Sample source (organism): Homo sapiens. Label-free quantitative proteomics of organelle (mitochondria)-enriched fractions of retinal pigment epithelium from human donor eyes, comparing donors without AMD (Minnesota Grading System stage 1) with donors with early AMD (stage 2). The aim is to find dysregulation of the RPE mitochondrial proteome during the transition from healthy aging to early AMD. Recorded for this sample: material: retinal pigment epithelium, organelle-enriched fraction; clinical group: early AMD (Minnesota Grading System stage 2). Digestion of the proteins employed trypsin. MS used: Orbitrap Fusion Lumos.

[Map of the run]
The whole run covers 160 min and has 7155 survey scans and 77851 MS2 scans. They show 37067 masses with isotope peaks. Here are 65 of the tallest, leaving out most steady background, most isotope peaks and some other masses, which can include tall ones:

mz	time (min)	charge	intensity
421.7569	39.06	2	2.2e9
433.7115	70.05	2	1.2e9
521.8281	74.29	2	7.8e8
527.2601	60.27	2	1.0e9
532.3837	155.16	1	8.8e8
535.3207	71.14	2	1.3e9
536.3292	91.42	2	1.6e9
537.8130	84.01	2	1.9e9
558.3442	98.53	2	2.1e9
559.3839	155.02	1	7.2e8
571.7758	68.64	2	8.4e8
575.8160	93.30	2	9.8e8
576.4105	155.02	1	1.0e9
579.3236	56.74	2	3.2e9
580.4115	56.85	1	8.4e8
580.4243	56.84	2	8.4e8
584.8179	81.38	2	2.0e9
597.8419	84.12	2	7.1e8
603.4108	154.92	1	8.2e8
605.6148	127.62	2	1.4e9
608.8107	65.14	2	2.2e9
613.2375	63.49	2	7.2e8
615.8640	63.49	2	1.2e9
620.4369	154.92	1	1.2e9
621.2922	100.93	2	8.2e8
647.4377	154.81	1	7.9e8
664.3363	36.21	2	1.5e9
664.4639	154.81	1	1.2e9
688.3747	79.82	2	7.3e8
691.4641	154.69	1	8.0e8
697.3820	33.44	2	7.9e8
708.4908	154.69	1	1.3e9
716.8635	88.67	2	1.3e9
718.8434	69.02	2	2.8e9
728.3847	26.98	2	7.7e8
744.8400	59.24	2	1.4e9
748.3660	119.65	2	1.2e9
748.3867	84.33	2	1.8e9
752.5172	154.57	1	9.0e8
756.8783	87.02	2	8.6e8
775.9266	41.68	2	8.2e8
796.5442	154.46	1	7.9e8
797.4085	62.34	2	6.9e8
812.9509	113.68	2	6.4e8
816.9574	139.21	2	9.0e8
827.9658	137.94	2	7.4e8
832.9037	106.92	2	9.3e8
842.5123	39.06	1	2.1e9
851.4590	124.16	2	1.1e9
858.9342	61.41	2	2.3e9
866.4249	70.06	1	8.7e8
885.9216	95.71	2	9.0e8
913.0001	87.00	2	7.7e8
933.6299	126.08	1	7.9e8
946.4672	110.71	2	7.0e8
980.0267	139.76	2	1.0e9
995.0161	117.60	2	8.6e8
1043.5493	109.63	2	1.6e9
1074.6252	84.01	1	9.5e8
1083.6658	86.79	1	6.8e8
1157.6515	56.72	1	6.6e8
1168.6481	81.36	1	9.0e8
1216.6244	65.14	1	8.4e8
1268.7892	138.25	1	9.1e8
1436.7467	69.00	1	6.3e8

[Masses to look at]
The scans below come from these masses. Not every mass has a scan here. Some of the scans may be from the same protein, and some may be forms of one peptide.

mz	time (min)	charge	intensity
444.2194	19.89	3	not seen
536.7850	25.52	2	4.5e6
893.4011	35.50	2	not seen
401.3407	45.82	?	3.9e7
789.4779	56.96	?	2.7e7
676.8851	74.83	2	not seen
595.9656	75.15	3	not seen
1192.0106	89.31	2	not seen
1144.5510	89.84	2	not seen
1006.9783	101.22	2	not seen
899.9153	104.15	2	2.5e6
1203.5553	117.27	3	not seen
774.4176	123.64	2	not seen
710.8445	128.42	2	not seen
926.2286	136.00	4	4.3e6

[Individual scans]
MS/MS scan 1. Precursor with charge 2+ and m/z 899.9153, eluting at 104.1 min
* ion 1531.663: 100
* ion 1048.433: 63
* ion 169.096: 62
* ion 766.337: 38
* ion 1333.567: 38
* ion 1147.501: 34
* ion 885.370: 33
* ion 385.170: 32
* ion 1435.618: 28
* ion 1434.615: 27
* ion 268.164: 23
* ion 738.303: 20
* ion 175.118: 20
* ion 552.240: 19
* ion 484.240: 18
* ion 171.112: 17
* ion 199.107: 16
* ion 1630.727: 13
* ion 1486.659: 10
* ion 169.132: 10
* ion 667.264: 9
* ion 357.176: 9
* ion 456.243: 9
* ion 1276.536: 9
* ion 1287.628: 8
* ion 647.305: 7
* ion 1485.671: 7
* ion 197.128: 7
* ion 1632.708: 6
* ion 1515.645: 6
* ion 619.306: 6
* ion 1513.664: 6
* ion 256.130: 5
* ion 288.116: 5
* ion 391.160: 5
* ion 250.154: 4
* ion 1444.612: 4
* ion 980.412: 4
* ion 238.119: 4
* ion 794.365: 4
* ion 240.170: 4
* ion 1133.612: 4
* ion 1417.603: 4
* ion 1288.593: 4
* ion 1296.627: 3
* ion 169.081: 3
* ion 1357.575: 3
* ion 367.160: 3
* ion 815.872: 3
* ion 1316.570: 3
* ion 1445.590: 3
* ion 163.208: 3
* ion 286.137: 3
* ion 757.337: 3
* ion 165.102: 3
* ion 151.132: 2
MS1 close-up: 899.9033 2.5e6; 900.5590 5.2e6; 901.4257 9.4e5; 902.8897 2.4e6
Top hit: APVPTGEVYFADS[Formyl]FDR
Confidence: 0.85
Other contenders: none of these, probability 0.15
Marked peaks:
169.096	b2
169.132	internal PV-CO
171.112	internal PT-CO
175.118	y1
197.128	internal PV
199.107	internal PT
238.119	internal PTG-H2O
240.170	a3
250.154	b3-H2O
256.130	internal PTG
268.164	b3
286.137	internal GEV
288.116	internal TGE
385.170	internal PTGE
484.240	internal PTGEV
552.240	y4
647.305	internal PTGEVY
667.264	y5
738.303	y6
757.337	y13-H2O²⁺
766.337	y13²⁺
815.872	y14²⁺
885.370	y7
1048.433	y8
1147.501	y9
1276.536	y10
1333.567	y11
1434.615	y12
1435.618	y12 M+1
1513.664	y13-H2O
1531.663	y13
1630.727	y14

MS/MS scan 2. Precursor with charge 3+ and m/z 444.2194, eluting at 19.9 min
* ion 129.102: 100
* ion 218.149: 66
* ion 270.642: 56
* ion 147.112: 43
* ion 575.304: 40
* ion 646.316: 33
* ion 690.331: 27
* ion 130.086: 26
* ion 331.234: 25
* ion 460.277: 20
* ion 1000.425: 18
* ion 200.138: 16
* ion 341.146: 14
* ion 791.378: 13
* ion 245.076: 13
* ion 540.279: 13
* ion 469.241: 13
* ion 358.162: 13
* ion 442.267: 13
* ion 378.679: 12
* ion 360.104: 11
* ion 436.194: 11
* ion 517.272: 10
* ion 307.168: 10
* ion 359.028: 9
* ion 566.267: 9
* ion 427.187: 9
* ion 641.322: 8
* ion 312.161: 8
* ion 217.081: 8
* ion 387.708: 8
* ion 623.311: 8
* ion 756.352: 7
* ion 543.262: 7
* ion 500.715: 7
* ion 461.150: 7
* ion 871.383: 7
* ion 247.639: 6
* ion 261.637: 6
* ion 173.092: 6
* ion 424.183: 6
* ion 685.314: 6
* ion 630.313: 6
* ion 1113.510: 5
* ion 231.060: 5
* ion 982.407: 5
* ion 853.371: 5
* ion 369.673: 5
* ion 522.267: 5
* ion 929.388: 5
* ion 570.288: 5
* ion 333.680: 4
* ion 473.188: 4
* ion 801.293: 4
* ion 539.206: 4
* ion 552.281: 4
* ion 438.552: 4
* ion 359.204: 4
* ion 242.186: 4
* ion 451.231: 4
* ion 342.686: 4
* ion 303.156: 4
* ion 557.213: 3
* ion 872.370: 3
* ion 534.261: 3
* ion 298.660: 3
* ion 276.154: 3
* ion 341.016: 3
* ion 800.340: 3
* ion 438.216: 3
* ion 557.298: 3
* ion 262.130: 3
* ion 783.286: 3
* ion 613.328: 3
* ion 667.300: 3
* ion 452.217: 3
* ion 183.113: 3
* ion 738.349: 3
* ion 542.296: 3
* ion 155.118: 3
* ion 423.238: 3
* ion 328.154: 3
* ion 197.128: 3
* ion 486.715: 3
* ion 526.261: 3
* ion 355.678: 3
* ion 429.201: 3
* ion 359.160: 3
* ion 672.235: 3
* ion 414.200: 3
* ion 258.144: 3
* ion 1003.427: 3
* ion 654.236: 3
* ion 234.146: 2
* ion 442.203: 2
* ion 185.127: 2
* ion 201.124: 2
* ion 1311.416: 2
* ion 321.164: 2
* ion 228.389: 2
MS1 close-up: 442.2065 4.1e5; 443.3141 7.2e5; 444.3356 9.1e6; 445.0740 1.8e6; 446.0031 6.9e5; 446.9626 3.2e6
Top hit: AKKD[Dehydrated]DTDDEIAK
Confidence: 0.45
Other contenders: AKKDD[Dehydrated]TDDEIAK, probability 0.45
Marked peaks for the leading candidate:
129.102	y1-H2O
130.086	y1-NH3
147.112	y1
183.113	b2-NH3
185.127	internal IA
200.138	b2
201.124	y2-NH3
217.081	internal DT
218.149	y2
231.060	internal DD
245.076	internal DE
261.637	b5-H2O²⁺
262.130	b5-NH3²⁺
270.642	b5²⁺
312.161	b6-H2O²⁺
321.164	b6²⁺
331.234	y3
341.146	internal KD[Dehydrated]D
358.162	internal DEI
360.104	internal DDE
369.673	b7-H2O²⁺
378.679	b7²⁺
427.187	b8-H2O²⁺
429.201	internal DEIA
436.194	b8²⁺
438.216	precursor-H2O³⁺
438.552	precursor-NH3³⁺
442.267	y4-H2O
460.277	y4
461.150	internal TDDE
469.241	internal KKD[Dehydrated]D
473.188	internal DDEI
500.715	b9²⁺
522.267	b5-H2O
540.279	b5
557.298	y5-H2O
566.267	y10²⁺
575.304	y5
613.328	a6
623.311	b6-H2O
630.313	y11²⁺
641.322	b6
690.331	y6
738.349	b7-H2O
756.352	b7
791.378	y7
853.371	b8-H2O
871.383	b8
982.407	b9-H2O
1000.425	b9
1003.427	y9
1113.510	b10

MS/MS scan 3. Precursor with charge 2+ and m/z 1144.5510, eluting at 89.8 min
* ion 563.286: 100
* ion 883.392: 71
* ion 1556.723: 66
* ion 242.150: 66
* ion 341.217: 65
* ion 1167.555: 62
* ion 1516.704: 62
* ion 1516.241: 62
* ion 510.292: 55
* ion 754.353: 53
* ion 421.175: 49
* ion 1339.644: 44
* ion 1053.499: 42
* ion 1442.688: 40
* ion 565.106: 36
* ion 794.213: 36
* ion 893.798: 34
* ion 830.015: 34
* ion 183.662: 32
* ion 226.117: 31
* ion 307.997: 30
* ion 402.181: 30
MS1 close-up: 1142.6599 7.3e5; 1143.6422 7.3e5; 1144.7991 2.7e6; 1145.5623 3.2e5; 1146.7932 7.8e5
Top hit: IVQYEVNFQNGIEC[Carbamidomethyl]GGAYVK
Confidence: 0.90
Marked peaks:
341.217	b3
754.353	y7
883.392	y8
1053.499	y10
1167.555	y11
1442.688	y13
1556.723	y14

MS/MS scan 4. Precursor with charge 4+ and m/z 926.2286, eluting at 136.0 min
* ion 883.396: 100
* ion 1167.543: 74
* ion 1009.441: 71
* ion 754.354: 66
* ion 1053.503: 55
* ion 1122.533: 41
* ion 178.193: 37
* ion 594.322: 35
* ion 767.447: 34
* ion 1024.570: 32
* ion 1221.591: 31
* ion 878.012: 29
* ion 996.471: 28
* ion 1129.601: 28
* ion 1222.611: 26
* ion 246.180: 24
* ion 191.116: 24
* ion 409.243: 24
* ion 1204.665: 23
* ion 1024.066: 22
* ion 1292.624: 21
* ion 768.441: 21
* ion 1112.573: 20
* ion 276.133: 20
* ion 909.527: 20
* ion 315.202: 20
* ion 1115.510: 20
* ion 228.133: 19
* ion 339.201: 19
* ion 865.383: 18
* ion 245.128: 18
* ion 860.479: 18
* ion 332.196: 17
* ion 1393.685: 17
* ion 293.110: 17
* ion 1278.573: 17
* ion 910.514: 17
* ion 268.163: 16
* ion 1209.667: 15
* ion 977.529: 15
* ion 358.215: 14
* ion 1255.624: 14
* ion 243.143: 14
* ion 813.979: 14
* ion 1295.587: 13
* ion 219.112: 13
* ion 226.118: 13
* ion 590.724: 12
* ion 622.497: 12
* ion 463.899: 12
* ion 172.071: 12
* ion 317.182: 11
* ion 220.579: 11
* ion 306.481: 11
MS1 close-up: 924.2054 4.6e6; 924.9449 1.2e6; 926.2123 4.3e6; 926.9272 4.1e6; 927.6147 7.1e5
Relative to scan 3, this peptide measures about 1413.80 Da heavier. Shared peaks include scan 3's y7, y8, y10 and y11.
Top hit: LNKPFLFDTKPLIVQYEVNFQNGIEC[Carbamidomethyl]GGAYVK
Confidence: 0.90
Marked peaks:
172.071	internal NG
228.133	b2
243.143	internal NK
245.128	internal PF
246.180	y2
276.133	internal FQ
293.110	internal YE
339.201	b3-NH3
409.243	y3
594.322	y6
754.354	y7
813.979	b14²⁺
865.383	y8-H2O
878.012	b15²⁺
883.396	y8
996.471	y9
1024.066	b17²⁺
1024.570	b17²⁺ M+1
1053.503	y10
1167.543	y11
1204.665	b10
1278.573	y12-NH3
1295.587	y12

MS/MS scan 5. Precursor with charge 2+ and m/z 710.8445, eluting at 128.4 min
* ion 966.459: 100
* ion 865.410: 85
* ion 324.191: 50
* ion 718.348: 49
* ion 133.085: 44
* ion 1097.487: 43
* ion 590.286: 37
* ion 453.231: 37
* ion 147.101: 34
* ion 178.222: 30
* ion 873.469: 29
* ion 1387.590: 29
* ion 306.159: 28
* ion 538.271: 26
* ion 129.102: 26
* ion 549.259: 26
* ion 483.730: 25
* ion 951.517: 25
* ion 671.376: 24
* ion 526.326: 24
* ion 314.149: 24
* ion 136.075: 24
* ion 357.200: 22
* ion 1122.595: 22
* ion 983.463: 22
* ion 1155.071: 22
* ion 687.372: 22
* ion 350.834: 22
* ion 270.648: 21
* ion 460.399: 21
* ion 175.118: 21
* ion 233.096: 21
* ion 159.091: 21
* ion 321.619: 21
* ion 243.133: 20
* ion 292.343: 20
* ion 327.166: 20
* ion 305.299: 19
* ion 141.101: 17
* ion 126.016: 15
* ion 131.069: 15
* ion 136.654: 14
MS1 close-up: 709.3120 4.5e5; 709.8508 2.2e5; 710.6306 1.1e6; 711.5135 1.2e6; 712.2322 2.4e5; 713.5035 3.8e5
Top hit: [Gln->pyro-Glu]-QLVMTFQHFMR
Confidence: 0.99
Marked peaks:
175.118	y1
233.096	internal MT
306.159	y2
324.191	b3
453.231	y3
483.730	y7²⁺
538.271	b5-H2O
549.259	y8²⁺
590.286	y4
718.348	y5
865.410	y6
966.459	y7
1097.487	y8

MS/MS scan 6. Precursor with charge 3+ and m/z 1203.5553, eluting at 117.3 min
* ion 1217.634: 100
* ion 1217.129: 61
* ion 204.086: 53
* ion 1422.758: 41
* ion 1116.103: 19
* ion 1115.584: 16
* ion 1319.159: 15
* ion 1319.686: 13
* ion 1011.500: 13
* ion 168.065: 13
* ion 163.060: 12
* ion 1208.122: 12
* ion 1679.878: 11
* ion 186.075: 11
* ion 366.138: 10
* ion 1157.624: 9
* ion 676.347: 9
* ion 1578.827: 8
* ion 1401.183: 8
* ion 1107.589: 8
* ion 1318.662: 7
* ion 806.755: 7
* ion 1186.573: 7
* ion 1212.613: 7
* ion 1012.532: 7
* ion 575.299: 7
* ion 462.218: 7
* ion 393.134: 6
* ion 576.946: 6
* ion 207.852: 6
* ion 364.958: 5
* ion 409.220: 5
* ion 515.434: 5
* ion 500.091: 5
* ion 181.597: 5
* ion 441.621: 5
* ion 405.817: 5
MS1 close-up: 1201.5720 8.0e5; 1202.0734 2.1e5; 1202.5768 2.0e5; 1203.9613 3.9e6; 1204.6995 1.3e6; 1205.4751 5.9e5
Top hit: LN[Glycan:HexNAc2Hex6]VSHTGVPLGEEYILVFSR
Confidence: 0.90
Marked peaks:
168.065	ox HexNAc-2H2O
186.075	ox HexNAc-H2O
204.086	ox HexNAc
366.138	ox HexHexNAc
409.220	y3
1115.584	Y0²⁺
1212.613	y10
1217.129	Y1²⁺
1217.634	Y1²⁺ M+1
1318.662	Y2²⁺
1319.159	Y2²⁺ M+1
1422.758	y12
1578.827	y14
1679.878	y15

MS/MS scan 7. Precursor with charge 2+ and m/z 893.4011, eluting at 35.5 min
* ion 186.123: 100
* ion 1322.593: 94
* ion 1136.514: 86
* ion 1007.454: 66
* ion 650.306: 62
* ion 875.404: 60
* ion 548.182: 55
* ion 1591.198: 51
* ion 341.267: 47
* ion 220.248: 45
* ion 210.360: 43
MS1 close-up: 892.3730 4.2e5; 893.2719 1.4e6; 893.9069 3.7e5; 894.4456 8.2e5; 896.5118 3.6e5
Top hit: YDGKWEVEEMKES[Formyl]K
Confidence: 0.40
Other contenders: none of these, probability 0.60
Marked peaks:
186.123	internal GK
650.306	y5
1007.454	b8
1136.514	y9
1322.593	y10

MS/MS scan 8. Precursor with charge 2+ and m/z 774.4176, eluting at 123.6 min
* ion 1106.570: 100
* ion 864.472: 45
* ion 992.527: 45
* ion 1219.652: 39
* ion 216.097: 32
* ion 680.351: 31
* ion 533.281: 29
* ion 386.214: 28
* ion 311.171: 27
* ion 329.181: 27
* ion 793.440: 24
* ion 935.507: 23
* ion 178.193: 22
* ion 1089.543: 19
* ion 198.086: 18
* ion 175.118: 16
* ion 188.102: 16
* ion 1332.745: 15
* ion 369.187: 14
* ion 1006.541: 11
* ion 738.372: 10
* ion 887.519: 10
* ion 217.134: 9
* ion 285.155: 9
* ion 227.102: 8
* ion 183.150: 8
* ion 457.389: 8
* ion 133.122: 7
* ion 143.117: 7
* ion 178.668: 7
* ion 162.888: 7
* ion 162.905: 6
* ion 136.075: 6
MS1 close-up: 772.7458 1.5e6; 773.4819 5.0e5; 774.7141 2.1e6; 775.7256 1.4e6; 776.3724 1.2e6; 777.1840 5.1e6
Top hit: NTLLNGAAIFFPNR
Confidence: 0.99
Marked peaks:
175.118	y1
188.102	a2
198.086	b2-H2O
216.097	b2
285.155	internal LNG
311.171	b3-H2O
329.181	b3
369.187	y3-NH3
386.214	y3
533.281	y4
680.351	y5
738.372	b8-NH3
793.440	y6
864.472	y7
935.507	y8
992.527	y9
1089.543	y10-NH3
1106.570	y10
1219.652	y11
1332.745	y12

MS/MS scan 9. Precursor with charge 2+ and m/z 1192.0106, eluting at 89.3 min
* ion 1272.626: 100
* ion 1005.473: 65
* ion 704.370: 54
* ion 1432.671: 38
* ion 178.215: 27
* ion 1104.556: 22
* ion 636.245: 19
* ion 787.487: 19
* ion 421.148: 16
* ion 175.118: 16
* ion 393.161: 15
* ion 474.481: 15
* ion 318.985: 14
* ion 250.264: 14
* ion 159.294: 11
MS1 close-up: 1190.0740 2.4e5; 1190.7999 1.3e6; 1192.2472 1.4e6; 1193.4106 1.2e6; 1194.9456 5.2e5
Top hit: EWPYC[Carbamidomethyl]SQC[Carbamidomethyl]PAVWN[Deamidated]GSGAVSAR
Confidence: 0.90
Marked peaks:
175.118	y1
636.245	internal PYC[Carbamidomethyl]SQ
704.370	y8
1005.473	y10
1104.556	y11
1272.626	y13
1432.671	y14

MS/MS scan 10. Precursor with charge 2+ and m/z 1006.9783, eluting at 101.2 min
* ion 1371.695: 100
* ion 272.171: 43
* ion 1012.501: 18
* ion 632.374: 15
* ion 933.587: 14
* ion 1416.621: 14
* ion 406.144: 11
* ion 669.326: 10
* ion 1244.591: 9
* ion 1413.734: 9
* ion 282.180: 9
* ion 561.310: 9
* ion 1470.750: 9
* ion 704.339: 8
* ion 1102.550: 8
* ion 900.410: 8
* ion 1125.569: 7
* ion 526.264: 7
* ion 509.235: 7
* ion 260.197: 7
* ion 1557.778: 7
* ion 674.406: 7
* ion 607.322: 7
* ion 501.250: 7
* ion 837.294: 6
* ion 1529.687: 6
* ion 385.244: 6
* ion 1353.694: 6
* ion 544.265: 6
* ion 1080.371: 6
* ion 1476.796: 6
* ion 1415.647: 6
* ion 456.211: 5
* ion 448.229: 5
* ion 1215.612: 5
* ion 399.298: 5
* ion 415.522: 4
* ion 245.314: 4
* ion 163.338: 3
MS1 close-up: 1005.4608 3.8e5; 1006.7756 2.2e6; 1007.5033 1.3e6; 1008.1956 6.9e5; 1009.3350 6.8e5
Top hit: C[Pyro-carbamidomethyl]VYMDNANEPHNVIILK
Confidence: 0.40
Other contenders: none of these, probability 0.60
Marked peaks:
260.197	y2
406.144	b3
837.294	b7
933.587	y8
1080.371	b9
1476.796	y13

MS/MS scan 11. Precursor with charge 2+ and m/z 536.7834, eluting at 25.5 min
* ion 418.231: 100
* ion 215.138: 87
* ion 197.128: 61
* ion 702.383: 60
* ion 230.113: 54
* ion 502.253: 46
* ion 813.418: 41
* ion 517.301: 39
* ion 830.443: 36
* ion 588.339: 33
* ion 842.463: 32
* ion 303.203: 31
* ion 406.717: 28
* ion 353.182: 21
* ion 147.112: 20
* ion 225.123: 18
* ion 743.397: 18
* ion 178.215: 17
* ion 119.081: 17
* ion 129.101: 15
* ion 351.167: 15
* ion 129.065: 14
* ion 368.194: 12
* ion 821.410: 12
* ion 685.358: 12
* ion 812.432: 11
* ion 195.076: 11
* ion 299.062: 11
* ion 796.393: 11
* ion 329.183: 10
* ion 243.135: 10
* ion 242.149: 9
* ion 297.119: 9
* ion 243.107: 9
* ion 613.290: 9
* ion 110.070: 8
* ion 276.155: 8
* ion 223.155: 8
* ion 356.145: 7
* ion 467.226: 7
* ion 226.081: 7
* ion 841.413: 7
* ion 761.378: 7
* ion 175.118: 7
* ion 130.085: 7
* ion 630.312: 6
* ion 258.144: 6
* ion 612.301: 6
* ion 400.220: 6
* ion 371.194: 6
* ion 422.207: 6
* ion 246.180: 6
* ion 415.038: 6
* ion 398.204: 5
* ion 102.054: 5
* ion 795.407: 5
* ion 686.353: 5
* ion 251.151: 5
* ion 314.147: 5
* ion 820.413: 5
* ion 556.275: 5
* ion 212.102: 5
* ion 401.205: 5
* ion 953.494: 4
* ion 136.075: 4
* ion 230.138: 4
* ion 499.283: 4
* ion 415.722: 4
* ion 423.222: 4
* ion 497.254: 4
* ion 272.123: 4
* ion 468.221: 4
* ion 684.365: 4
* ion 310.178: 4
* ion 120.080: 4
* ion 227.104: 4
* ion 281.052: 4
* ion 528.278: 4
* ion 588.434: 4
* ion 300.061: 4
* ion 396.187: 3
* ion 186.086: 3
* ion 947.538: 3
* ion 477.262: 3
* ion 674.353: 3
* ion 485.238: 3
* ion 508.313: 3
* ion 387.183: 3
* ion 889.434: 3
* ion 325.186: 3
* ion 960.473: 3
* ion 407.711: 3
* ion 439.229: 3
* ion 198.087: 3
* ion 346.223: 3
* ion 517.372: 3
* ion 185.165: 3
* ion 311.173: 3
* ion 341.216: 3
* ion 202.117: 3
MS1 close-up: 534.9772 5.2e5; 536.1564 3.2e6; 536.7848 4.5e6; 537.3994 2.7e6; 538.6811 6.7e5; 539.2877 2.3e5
Top hit: TQVLQPEEK isolated at M+1
Confidence: 0.85
Other contenders: none of these, probability 0.15
Marked peaks:
102.054	imm. E
129.101	y1-H2O
130.085	y1-NH3
147.112	y1
202.117	a2
212.102	b2-H2O
230.113	b2
258.144	y2-H2O
276.155	y2
311.173	b3-H2O
329.183	b3
387.183	y3-H2O
502.253	y4
612.301	y5-H2O
613.290	y5-NH3
630.312	y5
743.397	y6
842.463	y7
953.494	y8-NH3

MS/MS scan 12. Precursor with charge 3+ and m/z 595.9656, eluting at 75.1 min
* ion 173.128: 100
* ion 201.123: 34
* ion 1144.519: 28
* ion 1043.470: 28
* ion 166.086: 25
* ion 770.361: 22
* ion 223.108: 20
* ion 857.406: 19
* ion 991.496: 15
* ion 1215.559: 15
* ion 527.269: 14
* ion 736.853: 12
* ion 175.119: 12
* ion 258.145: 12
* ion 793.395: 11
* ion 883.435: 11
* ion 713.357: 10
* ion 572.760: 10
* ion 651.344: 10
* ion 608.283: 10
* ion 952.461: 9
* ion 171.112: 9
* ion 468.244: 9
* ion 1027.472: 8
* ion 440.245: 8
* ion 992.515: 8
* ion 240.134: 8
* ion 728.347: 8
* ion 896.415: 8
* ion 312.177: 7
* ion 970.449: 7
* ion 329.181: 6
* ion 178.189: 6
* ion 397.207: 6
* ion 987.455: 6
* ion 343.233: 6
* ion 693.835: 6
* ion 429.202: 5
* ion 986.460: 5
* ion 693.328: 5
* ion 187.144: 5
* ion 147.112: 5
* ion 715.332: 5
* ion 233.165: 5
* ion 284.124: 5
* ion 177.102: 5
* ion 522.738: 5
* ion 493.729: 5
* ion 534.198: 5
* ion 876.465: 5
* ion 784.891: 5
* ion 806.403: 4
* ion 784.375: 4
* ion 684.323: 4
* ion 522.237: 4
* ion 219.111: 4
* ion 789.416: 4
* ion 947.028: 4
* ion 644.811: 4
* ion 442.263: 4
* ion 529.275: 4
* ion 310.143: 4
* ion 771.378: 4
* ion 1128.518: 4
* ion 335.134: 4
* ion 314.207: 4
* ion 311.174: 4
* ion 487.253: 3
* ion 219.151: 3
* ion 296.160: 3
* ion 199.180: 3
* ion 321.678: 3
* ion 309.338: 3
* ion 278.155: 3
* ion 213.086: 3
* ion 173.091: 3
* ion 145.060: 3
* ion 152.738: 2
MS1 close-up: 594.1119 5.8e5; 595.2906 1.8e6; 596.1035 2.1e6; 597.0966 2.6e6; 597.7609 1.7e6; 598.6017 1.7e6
Top hit: SLLSGLATGESGWSQHR
Confidence: 0.99
Marked peaks:
171.112	internal GL
173.091	internal AT
173.128	a2
175.119	y1
201.123	b2
240.134	internal LSG-H2O
258.145	internal LSG
312.177	y2
314.207	b3
329.181	internal SGLA
429.202	y7²⁺
440.245	b5-H2O
493.729	y8²⁺
522.237	y9²⁺
522.738	y9²⁺ M+1
527.269	y4
572.760	y10²⁺
608.283	y11²⁺
684.323	y13-H2O²⁺
693.328	y13²⁺
693.835	y13²⁺ M+1
713.357	y5
728.347	y14-NH3²⁺
736.853	y14²⁺
770.361	y6
784.375	y15-H2O²⁺
784.891	y15-NH3²⁺
793.395	y15²⁺
806.403	b16²⁺
857.406	y7
986.460	y8
987.455	y8 M+1
1043.470	y9
1144.519	y10
1215.559	y11

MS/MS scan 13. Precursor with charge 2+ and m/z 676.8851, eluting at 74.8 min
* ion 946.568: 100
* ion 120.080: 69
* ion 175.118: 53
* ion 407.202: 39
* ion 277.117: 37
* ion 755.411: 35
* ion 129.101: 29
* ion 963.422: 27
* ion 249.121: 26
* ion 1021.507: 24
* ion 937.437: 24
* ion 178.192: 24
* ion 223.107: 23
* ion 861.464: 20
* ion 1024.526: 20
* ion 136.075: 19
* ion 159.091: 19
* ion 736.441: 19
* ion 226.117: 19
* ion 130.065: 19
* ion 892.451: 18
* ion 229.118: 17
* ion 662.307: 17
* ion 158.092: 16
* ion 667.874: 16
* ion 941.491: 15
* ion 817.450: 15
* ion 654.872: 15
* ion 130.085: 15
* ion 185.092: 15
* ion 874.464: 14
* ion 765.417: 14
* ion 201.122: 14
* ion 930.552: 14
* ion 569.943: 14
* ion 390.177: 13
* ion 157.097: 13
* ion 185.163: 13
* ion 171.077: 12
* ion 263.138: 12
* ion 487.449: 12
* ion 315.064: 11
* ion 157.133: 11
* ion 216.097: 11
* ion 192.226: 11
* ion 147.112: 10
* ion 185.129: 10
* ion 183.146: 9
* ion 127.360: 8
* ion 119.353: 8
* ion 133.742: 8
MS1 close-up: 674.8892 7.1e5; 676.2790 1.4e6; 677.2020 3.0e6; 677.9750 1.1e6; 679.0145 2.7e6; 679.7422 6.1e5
Top hit: SYRPLTVLTFR
Confidence: 0.99
Marked peaks:
120.080	imm. F
136.075	imm. Y
158.092	y1-NH3
175.118	y1
223.107	a2
390.177	b3-NH3
407.202	b3
667.874	precursor-H2O²⁺
736.441	y6
817.450	b7
930.552	b8
946.568	y8

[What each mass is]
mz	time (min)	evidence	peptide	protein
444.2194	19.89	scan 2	AKKD[Dehydrated]DTDDEIAK (site uncertain)	CANX
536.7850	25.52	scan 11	TQVLQPEEK isolated at M+1	-
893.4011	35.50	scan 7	YDGKWEVEEMKES[Formyl]K (only a guess)	CANX, if the peptide is right
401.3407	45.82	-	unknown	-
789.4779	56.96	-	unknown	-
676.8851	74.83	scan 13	SYRPLTVLTFR	TMTC3 (or a close relative)
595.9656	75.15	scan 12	SLLSGLATGESGWSQHR	WDR91
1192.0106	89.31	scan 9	EWPYC[Carbamidomethyl]SQC[Carbamidomethyl]PAVWN[Deamidated]GSGAVSAR	STXBP3
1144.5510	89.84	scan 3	IVQYEVNFQNGIEC[Carbamidomethyl]GGAYVK	CANX
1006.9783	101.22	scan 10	C[Pyro-carbamidomethyl]VYMDNANEPHNVIILK (only a guess)	ZZEF1, if the peptide is right
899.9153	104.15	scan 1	APVPTGEVYFADS[Formyl]FDR	CANX
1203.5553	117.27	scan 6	LN[Glycan:HexNAc2Hex6]VSHTGVPLGEEYILVFSR	POMGNT2
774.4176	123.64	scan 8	NTLLNGAAIFFPNR	ZZEF1
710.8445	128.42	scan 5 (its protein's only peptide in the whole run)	[Gln->pyro-Glu]-QLVMTFQHFMR	SMYD3 (rests on one peptide)
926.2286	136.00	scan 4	LNKPFLFDTKPLIVQYEVNFQNGIEC[Carbamidomethyl]GGAYVK	CANX

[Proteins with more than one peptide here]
- Scans 1, 2, 3 and 4: 4 peptides of Calnexin (CANX, P27824). These scans cover residues 62-77, 88-99 and 135-166 of its 592 residues. Scan 7 may belong here too.